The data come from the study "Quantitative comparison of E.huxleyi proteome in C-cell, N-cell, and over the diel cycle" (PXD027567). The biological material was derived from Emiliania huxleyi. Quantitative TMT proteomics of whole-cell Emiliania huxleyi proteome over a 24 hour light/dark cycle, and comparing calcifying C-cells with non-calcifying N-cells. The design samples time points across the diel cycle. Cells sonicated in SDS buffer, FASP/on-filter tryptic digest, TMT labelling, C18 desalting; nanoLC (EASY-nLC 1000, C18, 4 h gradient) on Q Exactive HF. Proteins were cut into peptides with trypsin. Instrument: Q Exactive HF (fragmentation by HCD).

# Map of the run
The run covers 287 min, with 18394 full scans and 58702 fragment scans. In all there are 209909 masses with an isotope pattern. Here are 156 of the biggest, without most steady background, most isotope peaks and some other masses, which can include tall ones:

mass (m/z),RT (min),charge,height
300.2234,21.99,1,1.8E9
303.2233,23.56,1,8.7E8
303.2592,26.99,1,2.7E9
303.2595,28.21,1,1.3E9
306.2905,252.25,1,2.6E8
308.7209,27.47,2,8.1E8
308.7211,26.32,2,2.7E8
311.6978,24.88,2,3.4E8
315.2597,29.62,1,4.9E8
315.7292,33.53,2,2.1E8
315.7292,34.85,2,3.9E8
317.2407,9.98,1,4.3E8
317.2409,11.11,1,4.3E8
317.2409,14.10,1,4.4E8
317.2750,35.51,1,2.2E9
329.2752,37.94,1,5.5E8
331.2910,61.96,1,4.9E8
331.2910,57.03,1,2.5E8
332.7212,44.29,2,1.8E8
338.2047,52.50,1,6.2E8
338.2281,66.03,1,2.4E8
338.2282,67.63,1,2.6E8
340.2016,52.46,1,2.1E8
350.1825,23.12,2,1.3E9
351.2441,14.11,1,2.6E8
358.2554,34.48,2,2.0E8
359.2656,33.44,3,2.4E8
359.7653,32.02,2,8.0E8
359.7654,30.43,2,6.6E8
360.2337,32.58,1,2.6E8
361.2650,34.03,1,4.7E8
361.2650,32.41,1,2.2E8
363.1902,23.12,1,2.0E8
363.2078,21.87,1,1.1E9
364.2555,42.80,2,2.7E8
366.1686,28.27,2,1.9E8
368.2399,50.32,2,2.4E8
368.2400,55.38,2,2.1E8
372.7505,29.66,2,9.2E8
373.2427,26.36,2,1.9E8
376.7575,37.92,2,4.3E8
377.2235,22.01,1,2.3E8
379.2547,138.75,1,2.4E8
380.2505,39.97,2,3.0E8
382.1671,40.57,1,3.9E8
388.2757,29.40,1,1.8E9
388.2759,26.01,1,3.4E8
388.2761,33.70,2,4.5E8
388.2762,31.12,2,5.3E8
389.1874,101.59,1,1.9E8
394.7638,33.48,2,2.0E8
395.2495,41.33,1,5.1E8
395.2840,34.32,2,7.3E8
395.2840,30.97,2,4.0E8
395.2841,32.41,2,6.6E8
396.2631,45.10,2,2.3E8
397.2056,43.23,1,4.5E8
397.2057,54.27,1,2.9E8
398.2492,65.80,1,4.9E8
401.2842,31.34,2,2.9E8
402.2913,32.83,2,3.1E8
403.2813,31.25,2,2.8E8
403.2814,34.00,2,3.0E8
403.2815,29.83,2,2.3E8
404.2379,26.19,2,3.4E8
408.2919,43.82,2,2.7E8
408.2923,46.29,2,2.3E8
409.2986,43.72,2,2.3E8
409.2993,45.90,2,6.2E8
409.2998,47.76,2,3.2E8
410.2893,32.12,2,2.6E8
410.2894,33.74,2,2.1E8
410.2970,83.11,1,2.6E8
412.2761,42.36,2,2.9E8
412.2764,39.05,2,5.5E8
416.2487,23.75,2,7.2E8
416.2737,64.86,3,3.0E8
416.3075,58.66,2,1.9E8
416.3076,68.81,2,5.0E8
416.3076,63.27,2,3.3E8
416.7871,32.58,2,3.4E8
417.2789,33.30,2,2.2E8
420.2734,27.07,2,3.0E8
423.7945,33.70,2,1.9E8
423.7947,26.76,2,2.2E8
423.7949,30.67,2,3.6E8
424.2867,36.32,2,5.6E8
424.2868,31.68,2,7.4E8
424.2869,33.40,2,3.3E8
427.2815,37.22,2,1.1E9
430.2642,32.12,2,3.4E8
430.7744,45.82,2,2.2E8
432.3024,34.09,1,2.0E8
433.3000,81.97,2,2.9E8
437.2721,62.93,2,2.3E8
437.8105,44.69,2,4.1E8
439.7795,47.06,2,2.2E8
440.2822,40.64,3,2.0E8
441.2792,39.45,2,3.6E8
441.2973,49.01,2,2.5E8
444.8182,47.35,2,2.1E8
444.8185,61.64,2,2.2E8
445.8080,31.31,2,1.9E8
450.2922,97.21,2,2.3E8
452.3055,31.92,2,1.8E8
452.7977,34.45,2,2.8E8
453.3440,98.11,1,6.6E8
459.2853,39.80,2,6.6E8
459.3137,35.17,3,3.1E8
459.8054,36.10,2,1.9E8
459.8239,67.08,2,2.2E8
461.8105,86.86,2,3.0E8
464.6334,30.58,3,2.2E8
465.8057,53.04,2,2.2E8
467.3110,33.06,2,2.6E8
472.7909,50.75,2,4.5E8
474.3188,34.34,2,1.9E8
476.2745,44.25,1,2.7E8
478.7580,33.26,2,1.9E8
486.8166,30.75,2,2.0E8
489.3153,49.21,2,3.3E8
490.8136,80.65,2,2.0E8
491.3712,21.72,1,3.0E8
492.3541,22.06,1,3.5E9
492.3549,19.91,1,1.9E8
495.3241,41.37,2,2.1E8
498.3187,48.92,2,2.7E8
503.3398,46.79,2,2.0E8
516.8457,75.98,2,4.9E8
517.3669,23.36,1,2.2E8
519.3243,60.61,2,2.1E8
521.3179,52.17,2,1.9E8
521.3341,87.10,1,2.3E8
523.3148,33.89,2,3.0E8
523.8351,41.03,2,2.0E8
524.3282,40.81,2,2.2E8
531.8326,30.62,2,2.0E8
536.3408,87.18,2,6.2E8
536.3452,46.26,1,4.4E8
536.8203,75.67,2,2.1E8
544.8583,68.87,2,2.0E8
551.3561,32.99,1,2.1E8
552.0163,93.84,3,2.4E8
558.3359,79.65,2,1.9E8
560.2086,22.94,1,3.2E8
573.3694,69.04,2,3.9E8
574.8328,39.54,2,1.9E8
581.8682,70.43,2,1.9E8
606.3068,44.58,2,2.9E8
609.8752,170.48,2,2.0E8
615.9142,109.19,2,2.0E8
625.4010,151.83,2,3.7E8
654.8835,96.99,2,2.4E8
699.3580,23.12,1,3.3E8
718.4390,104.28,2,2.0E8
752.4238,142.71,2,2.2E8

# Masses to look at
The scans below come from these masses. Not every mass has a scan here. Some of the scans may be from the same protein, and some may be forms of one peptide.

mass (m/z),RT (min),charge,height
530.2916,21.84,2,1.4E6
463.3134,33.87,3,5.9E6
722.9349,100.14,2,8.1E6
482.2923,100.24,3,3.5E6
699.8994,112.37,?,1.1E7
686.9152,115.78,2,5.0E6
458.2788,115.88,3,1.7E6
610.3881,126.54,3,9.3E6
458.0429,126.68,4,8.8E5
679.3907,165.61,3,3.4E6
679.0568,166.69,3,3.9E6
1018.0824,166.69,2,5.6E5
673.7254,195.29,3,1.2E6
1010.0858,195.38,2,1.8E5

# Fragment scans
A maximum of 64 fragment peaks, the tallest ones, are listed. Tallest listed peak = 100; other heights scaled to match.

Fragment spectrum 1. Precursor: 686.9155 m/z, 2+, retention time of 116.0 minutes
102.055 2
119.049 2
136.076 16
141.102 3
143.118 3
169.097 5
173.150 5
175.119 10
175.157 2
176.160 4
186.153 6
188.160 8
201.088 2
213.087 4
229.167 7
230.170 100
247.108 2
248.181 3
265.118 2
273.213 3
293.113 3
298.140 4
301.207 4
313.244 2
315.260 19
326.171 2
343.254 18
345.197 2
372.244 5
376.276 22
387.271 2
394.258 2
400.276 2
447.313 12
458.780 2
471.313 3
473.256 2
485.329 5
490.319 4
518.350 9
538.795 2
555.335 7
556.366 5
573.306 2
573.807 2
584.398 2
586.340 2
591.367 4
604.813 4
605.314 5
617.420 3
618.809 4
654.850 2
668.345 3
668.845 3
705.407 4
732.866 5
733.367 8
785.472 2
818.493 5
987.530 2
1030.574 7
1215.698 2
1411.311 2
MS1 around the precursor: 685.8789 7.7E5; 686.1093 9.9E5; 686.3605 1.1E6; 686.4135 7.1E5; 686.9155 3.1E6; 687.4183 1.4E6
Explained peaks: 230.170 (cleaved tag), 315.260 (a(1)), 326.171 (internal PDL), 343.254 (b(1)), 376.276 (y(1)), 490.319 (y(2)), 555.335 (b(3)), 591.367 (y(3)), 705.407 (y(4)), 818.493 (y(5)), 1030.574 (y(7))
Candidate: [TMT6plex]-LPDLNTNK[TMT6plex]
Match probability: 0.99
Source protein: 50S ribosomal protein L11, chloroplastic (EHUX00137_LOCUS15802, R1FXR7)

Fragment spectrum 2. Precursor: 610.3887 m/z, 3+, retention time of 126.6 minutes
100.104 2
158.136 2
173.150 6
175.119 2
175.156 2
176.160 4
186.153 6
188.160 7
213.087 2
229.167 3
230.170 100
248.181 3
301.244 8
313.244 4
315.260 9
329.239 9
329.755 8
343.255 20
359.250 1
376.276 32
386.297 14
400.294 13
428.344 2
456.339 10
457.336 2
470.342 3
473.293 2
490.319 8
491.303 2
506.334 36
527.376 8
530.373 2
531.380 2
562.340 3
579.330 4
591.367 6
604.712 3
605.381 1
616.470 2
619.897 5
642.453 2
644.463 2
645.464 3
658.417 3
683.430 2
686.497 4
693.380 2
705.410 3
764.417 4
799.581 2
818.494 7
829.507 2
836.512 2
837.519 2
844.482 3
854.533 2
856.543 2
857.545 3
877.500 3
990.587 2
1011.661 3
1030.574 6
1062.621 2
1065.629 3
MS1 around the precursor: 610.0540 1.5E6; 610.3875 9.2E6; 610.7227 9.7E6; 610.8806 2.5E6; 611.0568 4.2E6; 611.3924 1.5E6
Against scan 1, this peptide measures about 456.33 Da heavier. The peaks in common include that scan's y(1), y(2), y(3), y(4), y(5) and y(7). Shifted by that mass: that scan's b(1) to 799.581 (b(3) here), b(3) to 1011.661 (b(5) here).
Explained peaks: 230.170 (cleaved tag), 301.244 (a(1)), 329.239 (b(1)), 359.250 (y(1)-NH3), 376.276 (y(1)), 400.294 (b(3)++), 473.293 (y(2)-NH3), 490.319 (y(2)), 506.334 (b(5)++), 591.367 (y(3)), 604.712 (precursor-NH3+++), 619.897 (b(7)++), 683.430 (internal K[TMT6plex]LPD), 686.497 (b(2)), 705.410 (y(4)), 799.581 (b(3)), 818.494 (y(5)), 1011.661 (b(5)), 1030.574 (y(7))
Candidate: [TMT6plex]-VK[TMT6plex]LPDLNTNK[TMT6plex]
Match probability: 0.99
Source protein: 50S ribosomal protein L11, chloroplastic (EHUX00137_LOCUS15802, R1FXR7)

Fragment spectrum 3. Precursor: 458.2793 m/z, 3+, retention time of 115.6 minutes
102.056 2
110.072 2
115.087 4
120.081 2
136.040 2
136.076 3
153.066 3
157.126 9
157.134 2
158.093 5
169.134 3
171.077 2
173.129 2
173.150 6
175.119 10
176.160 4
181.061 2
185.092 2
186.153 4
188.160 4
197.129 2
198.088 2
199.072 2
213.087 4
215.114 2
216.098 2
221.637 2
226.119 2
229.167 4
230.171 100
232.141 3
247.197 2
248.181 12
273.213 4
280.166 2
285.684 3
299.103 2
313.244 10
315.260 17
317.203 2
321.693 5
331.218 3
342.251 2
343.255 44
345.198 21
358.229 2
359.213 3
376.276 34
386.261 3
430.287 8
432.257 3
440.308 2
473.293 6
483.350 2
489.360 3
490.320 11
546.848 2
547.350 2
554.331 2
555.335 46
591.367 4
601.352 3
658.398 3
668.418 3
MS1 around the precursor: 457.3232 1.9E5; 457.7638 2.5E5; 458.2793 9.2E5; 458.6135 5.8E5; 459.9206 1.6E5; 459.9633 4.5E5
The same neutral mass as scan 1, at another charge and at about the same time. The peaks in common include that scan's b(1), b(3), y(1), y(2) and y(3).
Explained peaks: 230.171 (cleaved tag), 315.260 (a(1)), 343.255 (b(1)), 376.276 (y(1)), 440.308 (b(2)), 473.293 (y(2)-NH3), 490.320 (y(2)), 555.335 (b(3)), 591.367 (y(3)), 668.418 (b(4))
Candidate: [TMT6plex]-LPDLNTNK[TMT6plex]
Match probability: 0.99
Source protein: 50S ribosomal protein L11, chloroplastic (EHUX00137_LOCUS15802, R1FXR7)

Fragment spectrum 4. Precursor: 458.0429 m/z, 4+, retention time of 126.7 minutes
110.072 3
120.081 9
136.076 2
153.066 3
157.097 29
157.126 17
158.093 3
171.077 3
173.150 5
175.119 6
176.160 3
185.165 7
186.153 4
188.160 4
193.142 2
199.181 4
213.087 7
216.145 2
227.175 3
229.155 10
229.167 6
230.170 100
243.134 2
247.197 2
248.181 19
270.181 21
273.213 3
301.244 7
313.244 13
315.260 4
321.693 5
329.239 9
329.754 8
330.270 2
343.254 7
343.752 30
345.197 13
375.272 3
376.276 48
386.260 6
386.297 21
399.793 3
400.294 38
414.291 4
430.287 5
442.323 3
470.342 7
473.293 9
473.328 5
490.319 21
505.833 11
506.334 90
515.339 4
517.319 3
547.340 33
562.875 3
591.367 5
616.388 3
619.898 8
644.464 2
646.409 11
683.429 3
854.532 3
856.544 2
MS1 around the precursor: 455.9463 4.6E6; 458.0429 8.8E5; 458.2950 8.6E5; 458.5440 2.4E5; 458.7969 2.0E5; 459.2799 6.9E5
Same neutral mass as scan 2, at another charge and at about the same time. The peaks in common include that scan's b(1), b(3)++, b(5)++, b(7)++, y(1), y(2) and y(3).
Explained peaks: 230.170 (cleaved tag), 301.244 (a(1)), 329.239 (b(1)), 343.752 (b(2)++), 376.276 (y(1)), 400.294 (b(3)++), 473.293 (y(2)-NH3), 490.319 (y(2)), 506.334 (b(5)++), 562.875 (b(6)++), 591.367 (y(3)), 619.898 (b(7)++), 683.429 (internal K[TMT6plex]LPD)
Candidate: [TMT6plex]-VK[TMT6plex]LPDLNTNK[TMT6plex]
Match probability: 0.99
Source protein: 50S ribosomal protein L11, chloroplastic (EHUX00137_LOCUS15802, R1FXR7)

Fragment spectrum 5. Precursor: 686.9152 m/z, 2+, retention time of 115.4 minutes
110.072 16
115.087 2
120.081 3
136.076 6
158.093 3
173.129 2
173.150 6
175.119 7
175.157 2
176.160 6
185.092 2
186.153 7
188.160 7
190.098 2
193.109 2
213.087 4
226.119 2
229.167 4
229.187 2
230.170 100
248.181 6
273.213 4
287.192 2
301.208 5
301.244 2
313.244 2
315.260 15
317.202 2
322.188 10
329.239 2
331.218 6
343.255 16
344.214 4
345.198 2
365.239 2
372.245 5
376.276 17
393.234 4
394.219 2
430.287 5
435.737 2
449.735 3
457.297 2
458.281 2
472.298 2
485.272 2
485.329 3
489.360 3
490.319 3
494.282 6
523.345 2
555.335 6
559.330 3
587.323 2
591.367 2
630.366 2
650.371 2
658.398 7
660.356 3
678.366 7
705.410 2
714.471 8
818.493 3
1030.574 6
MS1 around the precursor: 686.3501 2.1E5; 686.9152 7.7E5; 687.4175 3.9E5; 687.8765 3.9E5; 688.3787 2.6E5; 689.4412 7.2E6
Same neutral mass as scan 3, at another charge and at about the same time. Recurring here: that scan's b(1), b(3), y(1), y(2) and y(3).
Explained peaks: 230.170 (cleaved tag), 315.260 (a(1)), 343.255 (b(1)), 376.276 (y(1)), 490.319 (y(2)), 555.335 (b(3)), 591.367 (y(3)), 705.410 (y(4)), 818.493 (y(5)), 1030.574 (y(7))
Candidate: [TMT6plex]-LPDLNTNK[TMT6plex]
Match probability: 0.99
Source protein: 50S ribosomal protein L11, chloroplastic (EHUX00137_LOCUS15802, R1FXR7)

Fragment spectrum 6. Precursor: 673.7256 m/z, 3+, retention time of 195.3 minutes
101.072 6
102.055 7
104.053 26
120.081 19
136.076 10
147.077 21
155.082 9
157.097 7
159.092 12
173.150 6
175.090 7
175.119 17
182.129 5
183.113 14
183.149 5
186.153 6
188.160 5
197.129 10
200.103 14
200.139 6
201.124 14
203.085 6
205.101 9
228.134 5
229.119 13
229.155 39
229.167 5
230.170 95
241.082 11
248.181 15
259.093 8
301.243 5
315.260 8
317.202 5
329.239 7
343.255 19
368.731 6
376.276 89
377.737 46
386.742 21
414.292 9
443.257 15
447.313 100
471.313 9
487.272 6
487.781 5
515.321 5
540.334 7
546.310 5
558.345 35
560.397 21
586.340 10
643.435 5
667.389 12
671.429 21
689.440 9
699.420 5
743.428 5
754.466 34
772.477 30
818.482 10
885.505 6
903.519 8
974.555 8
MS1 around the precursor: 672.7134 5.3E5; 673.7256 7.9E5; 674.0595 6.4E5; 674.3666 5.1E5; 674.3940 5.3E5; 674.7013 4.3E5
Explained peaks: 101.072 (imm(Q)), 102.055 (imm(E)), 104.053 (imm(M)), 175.090 (internal MA-CO), 183.113 (internal SI-H2O), 200.103 (internal AQ), 200.139 (internal QV-CO), 201.124 (internal SI), 203.085 (internal MA), 228.134 (internal QV), 229.119 (internal VE), 230.170 (cleaved tag), 241.082 (internal EE-H2O), 259.093 (internal EE), 315.260 (a(1)), 343.255 (b(1)), 376.276 (y(1)), 414.292 (b(2)), 447.313 (y(2)), 471.313 (b(3)), 540.334 (b(4)-H2O), 558.345 (b(4)), 560.397 (y(3)), 643.435 (a(5)), 671.429 (b(5)), 689.440 (y(4)), 754.466 (b(6)-H2O), 772.477 (b(6)), 818.482 (y(5)), 885.505 (b(7)-H2O), 903.519 (b(7)), 974.555 (b(8))
Candidate: [TMT6plex]-IAGSITMAQVEEIAK[TMT6plex]
Match probability: 0.99
Source protein: 50S ribosomal protein L11, chloroplastic (EHUX00137_LOCUS15802, R1FXR7)

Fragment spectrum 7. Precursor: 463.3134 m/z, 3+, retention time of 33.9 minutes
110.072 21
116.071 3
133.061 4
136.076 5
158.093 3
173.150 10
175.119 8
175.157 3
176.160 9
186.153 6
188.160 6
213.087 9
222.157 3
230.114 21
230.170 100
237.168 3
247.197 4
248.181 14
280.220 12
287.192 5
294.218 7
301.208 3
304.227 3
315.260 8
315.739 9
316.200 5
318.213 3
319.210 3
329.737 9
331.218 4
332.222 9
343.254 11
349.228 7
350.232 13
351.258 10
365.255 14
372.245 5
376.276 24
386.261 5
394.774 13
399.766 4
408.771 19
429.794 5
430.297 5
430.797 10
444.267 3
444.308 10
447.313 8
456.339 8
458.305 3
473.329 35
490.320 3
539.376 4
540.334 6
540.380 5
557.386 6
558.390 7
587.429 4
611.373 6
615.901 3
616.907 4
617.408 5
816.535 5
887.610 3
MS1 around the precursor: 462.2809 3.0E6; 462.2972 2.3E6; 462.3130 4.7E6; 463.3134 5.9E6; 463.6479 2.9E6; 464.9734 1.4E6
Explained peaks: 230.114 (internal AAS), 230.170 (cleaved tag), 237.168 (y(2)++), 294.218 (b(1)++), 329.737 (b(2)++), 365.255 (b(3)++), 376.276 (y(1)), 399.766 (b(4)-H2O++), 408.771 (b(4)++), 458.305 (b(5)++), 473.329 (y(2)), 587.429 (b(1)), 816.535 (b(4))
Candidate: [TMT6plex]-K[TMT6plex]AASVPK[TMT6plex]
Match probability: 0.99
Source protein: 50S ribosomal protein L11, chloroplastic (EHUX00137_LOCUS15802, R1FXR7)

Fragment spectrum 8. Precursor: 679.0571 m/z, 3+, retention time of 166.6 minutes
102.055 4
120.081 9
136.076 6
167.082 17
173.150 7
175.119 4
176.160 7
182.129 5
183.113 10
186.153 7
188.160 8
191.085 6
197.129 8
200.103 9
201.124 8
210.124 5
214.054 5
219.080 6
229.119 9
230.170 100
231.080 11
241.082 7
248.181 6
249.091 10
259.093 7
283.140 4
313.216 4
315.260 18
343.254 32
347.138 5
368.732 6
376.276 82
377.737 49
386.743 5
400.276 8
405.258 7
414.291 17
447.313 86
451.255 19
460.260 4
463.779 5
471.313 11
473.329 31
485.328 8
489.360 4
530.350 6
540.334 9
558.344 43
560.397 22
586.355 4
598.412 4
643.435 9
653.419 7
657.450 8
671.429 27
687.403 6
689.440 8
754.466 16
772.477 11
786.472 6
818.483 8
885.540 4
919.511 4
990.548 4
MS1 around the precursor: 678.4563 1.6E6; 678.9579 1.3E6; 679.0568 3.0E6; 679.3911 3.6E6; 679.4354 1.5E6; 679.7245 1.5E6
Relative to scan 6, this peptide measures about 15.99 Da heavier. The peaks in common include that scan's b(4), b(5), b(6), y(1), y(2), y(3), y(4) and y(5). Shifted by that mass: that scan's b(7) to 919.511, b(8) to 990.548.
Explained peaks: 102.055 (imm(E)), 183.113 (internal SI-H2O), 191.085 (internal M[Oxidation]A-CO), 200.103 (internal AQ), 201.124 (internal SI), 219.080 (internal M[Oxidation]A), 229.119 (internal VE), 230.170 (cleaved tag), 231.080 (internal TM[Oxidation]-H2O), 241.082 (internal EE-H2O), 249.091 (internal TM[Oxidation]), 259.093 (internal EE), 315.260 (a(1)), 343.254 (b(1)), 347.138 (internal M[Oxidation]AQ), 376.276 (y(1)), 414.291 (b(2)), 447.313 (y(2)), 471.313 (b(3)), 530.350 (a(4)), 540.334 (b(4)-H2O), 558.344 (b(4)), 560.397 (y(3)), 643.435 (a(5)), 653.419 (b(5)-H2O), 671.429 (b(5)), 689.440 (y(4)), 754.466 (b(6)-H2O), 772.477 (b(6)), 818.483 (y(5)), 919.511 (b(7)), 990.548 (b(8))
Candidate: [TMT6plex]-IAGSITM[Oxidation]AQVEEIAK[TMT6plex]
Match probability: 0.99
Source protein: 50S ribosomal protein L11, chloroplastic (EHUX00137_LOCUS15802, R1FXR7)
Likely co-fragmented peptide: [TMT6plex]-LGWTVVPK[TMT6plex] [z=2] - 400.276 (b(2)), 473.329 (y(2)), 586.355 (b(3)), 687.403 (b(4)), 786.472 (b(5)), 885.540 (b(6))

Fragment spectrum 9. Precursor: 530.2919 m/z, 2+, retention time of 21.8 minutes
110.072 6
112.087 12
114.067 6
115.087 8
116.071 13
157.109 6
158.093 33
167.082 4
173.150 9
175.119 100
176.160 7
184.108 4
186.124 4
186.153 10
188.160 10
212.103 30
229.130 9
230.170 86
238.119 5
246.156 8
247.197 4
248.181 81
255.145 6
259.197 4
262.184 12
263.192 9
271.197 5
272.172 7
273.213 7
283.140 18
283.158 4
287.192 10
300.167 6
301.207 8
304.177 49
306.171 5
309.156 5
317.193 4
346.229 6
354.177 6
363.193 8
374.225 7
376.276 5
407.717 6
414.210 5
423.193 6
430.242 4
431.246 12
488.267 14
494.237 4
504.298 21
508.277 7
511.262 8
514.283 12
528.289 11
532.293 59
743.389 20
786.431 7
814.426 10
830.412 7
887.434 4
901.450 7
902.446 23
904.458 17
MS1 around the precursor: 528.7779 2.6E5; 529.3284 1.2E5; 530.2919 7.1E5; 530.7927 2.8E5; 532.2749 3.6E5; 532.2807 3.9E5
Explained peaks: 112.087 (imm(R-NH3)), 157.109 (y(1)-H2O), 158.093 (y(1)-NH3), 175.119 (y(1)), 229.130 (y(2)-NH3), 230.170 (cleaved tag), 246.156 (y(2)), 259.197 (a(1)), 283.140 (internal PNA), 287.192 (b(1)), 300.167 (y(3)-NH3), 317.193 (y(3)), 346.229 (a(2)), 354.177 (internal PNAA), 374.225 (b(2)), 414.210 (y(4)-NH3), 431.246 (b(3)), 504.298 (a(4)), 511.262 (y(5)-NH3), 514.283 (b(4)-H2O), 528.289 (y(5)), 532.293 (b(4)), 743.389 (b(6)), 786.431 (a(7)), 814.426 (b(7))
Candidate: [TMT6plex]-GSGTPNAAR
Match probability: 0.99
Source protein: 50S ribosomal protein L11, chloroplastic (EHUX00137_LOCUS15802, R1FXR7)

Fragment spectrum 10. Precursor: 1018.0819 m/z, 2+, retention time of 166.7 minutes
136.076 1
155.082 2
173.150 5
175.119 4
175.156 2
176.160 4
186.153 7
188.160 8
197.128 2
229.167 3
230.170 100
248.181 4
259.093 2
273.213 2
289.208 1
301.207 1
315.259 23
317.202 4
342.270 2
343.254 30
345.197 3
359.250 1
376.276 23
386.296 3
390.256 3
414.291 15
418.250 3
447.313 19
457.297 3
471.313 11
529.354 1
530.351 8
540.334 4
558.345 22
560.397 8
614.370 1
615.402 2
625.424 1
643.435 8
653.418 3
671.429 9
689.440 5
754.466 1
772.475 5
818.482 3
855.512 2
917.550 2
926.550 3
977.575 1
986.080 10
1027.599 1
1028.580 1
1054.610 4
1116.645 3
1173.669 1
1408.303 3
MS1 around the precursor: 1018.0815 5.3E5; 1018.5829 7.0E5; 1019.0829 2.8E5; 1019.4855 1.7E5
Same neutral mass as scan 8, at another charge and at about the same time. Shared peaks include scan 8's b(4), b(5), b(6), y(1), y(2), y(3), y(4) and y(5).
Explained peaks: 230.170 (cleaved tag), 259.093 (internal EE), 315.259 (a(1)), 343.254 (b(1)), 359.250 (y(1)-NH3), 376.276 (y(1)), 386.296 (a(2)), 414.291 (b(2)), 447.313 (y(2)), 471.313 (b(3)), 530.351 (a(4)), 540.334 (b(4)-H2O), 558.345 (b(4)), 560.397 (y(3)), 643.435 (a(5)), 653.418 (b(5)-H2O), 671.429 (b(5)), 689.440 (y(4)), 754.466 (b(6)-H2O), 772.475 (b(6)), 818.482 (y(5)), 855.512 (b(7)-CH4SO), 917.550 (y(6)), 926.550 (b(8)-CH4SO), 986.080 (precursor-CH4SO++), 1027.599 (y(7)-H2O), 1028.580 (y(7)-NH3), 1054.610 (b(9)-CH4SO), 1116.645 (y(8))
Candidate: [TMT6plex]-IAGSITM[Oxidation]AQVEEIAK[TMT6plex]
Match probability: 0.99
Source protein: 50S ribosomal protein L11, chloroplastic (EHUX00137_LOCUS15802, R1FXR7)

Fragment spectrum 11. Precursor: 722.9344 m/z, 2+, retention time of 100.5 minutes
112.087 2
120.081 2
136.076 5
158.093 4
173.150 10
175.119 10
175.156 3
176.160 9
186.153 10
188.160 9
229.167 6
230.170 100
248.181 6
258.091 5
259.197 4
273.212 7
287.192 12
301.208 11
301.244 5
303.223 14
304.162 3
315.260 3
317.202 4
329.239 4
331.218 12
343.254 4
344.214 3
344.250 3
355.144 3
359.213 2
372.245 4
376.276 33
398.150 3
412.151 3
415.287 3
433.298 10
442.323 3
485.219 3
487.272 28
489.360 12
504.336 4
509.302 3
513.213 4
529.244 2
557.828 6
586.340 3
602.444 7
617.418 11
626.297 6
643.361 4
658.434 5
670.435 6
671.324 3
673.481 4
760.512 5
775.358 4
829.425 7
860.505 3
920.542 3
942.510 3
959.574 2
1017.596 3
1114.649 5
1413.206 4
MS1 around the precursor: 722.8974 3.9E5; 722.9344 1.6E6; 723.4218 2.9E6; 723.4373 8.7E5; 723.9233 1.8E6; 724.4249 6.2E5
Explained peaks: 230.170 (cleaved tag), 303.223 (a(1)), 331.218 (b(1)), 355.144 (internal PPC[Carbamidomethyl]), 372.245 (y(5)-NH3++), 376.276 (y(1)), 489.360 (y(2)), 509.302 (y(7)++), 513.213 (internal PPC[Carbamidomethyl]SA), 529.244 (internal PC[Carbamidomethyl]SAL), 557.828 (y(8)++), 602.444 (y(3)), 626.297 (internal PPC[Carbamidomethyl]SAL), 673.481 (y(4)), 760.512 (y(5)), 920.542 (y(6)), 1017.596 (y(7)), 1114.649 (y(8))
Candidate: [TMT6plex]-TPPC[Carbamidomethyl]SALIK[TMT6plex]
Match probability: 0.99
Source protein: 50S ribosomal protein L11, chloroplastic (EHUX00137_LOCUS15802, R1FXR7)
Likely co-fragmented peptide: [TMT6plex]-AADVGADLAGK[TMT6plex] [z=2] - 433.298 (y(2)), 487.272 (b(3)), 504.336 (y(3)), 586.340 (b(4)), 617.418 (y(4)), 643.361 (b(5)), 829.425 (b(7)), 860.505 (y(7)), 942.510 (b(8)), 959.574 (y(8))

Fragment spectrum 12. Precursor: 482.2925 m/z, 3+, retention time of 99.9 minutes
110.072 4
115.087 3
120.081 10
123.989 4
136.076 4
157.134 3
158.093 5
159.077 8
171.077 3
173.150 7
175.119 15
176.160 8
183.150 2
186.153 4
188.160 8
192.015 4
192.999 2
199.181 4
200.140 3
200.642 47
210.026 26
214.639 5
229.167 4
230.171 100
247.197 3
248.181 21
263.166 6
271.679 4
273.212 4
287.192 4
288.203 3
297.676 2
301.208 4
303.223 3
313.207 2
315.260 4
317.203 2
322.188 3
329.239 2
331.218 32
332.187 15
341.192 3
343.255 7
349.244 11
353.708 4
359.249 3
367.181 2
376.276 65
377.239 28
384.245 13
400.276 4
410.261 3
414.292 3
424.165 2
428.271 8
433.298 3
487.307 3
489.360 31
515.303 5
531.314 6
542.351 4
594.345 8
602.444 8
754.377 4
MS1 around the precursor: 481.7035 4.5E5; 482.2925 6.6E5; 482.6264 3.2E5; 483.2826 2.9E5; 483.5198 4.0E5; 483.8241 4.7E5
The same neutral mass as scan 11, in a different charge state. Recurring here: scan 11's b(1), y(1), y(2) and y(3).
Explained peaks: 230.171 (cleaved tag), 303.223 (a(1)), 331.218 (b(1)), 359.249 (y(1)-NH3), 376.276 (y(1)), 400.276 (a(2)), 410.261 (b(2)-H2O), 428.271 (b(2)), 489.360 (y(2)), 602.444 (y(3)), 754.377 (b(5)-H2O)
Candidate: [TMT6plex]-TPPC[Carbamidomethyl]SALIK[TMT6plex]
Match probability: 0.98
Source protein: 50S ribosomal protein L11, chloroplastic (EHUX00137_LOCUS15802, R1FXR7)

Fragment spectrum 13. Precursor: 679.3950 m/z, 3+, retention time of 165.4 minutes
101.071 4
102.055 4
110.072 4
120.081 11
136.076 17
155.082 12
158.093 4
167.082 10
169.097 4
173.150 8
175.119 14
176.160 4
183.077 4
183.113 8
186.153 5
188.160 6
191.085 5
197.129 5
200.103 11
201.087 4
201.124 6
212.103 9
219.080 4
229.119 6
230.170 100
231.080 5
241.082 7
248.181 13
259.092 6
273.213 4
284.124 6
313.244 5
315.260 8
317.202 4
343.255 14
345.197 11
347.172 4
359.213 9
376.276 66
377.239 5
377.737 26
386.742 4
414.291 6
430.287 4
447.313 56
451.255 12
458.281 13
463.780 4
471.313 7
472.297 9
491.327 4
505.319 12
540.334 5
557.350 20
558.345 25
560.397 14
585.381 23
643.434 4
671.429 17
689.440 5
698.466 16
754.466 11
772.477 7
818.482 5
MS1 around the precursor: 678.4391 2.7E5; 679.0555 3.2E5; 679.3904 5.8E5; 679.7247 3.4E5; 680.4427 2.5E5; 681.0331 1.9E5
Explained peaks: 101.071 (imm(Q)), 102.055 (imm(E)), 230.170 (cleaved tag), 315.260 (a(1)), 343.255 (b(1)), 376.276 (y(1)), 414.291 (b(2)), 430.287 (y(2)-NH3), 447.313 (y(2)), 471.313 (b(3)), 540.334 (b(4)-H2O), 558.345 (b(4)), 560.397 (y(3)), 643.434 (a(5)), 671.429 (b(5)), 689.440 (y(4)), 754.466 (b(6)-H2O), 772.477 (b(6)), 818.482 (y(5))
Candidate: [TMT6plex]-IAGSITM[Oxidation]AQVEEIAK[TMT6plex] via the M+1 peak
Match probability: 0.90
Source protein: 50S ribosomal protein L11, chloroplastic (EHUX00137_LOCUS15802, R1FXR7)

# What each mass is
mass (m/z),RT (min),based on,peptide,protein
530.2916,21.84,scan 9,[TMT6plex]-GSGTPNAAR,"50S ribosomal protein L11, chloroplastic (R1FXR7)"
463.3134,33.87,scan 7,[TMT6plex]-K[TMT6plex]AASVPK[TMT6plex],"50S ribosomal protein L11, chloroplastic (R1FXR7)"
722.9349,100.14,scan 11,[TMT6plex]-TPPC[Carbamidomethyl]SALIK[TMT6plex],"50S ribosomal protein L11, chloroplastic (R1FXR7)"
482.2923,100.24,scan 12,[TMT6plex]-TPPC[Carbamidomethyl]SALIK[TMT6plex],"50S ribosomal protein L11, chloroplastic (R1FXR7)"
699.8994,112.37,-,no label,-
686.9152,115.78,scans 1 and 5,[TMT6plex]-LPDLNTNK[TMT6plex],"50S ribosomal protein L11, chloroplastic (R1FXR7)"
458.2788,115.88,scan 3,[TMT6plex]-LPDLNTNK[TMT6plex],"50S ribosomal protein L11, chloroplastic (R1FXR7)"
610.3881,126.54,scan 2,[TMT6plex]-VK[TMT6plex]LPDLNTNK[TMT6plex],"50S ribosomal protein L11, chloroplastic (R1FXR7)"
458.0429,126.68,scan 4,[TMT6plex]-VK[TMT6plex]LPDLNTNK[TMT6plex],"50S ribosomal protein L11, chloroplastic (R1FXR7)"
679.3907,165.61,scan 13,[TMT6plex]-IAGSITM[Oxidation]AQVEEIAK[TMT6plex] via the M+1 peak,"50S ribosomal protein L11, chloroplastic (R1FXR7)"
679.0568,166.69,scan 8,[TMT6plex]-IAGSITM[Oxidation]AQVEEIAK[TMT6plex],"50S ribosomal protein L11, chloroplastic (R1FXR7)"
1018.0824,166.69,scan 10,[TMT6plex]-IAGSITM[Oxidation]AQVEEIAK[TMT6plex],"50S ribosomal protein L11, chloroplastic (R1FXR7)"
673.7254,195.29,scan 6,[TMT6plex]-IAGSITMAQVEEIAK[TMT6plex],"50S ribosomal protein L11, chloroplastic (R1FXR7)"
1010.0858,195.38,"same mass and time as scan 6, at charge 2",[TMT6plex]-IAGSITMAQVEEIAK[TMT6plex],"50S ribosomal protein L11, chloroplastic (R1FXR7)"

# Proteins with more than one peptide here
- Scans 1, 2, 3, 4, 5, 6, 7, 8, 9, 10, 11, 12 and 13: 6 peptides of 50S ribosomal protein L11, chloroplastic (EHUX00137_LOCUS15802, R1FXR7). These scans cover residues 116-140 and 144-168 of its 189 residues.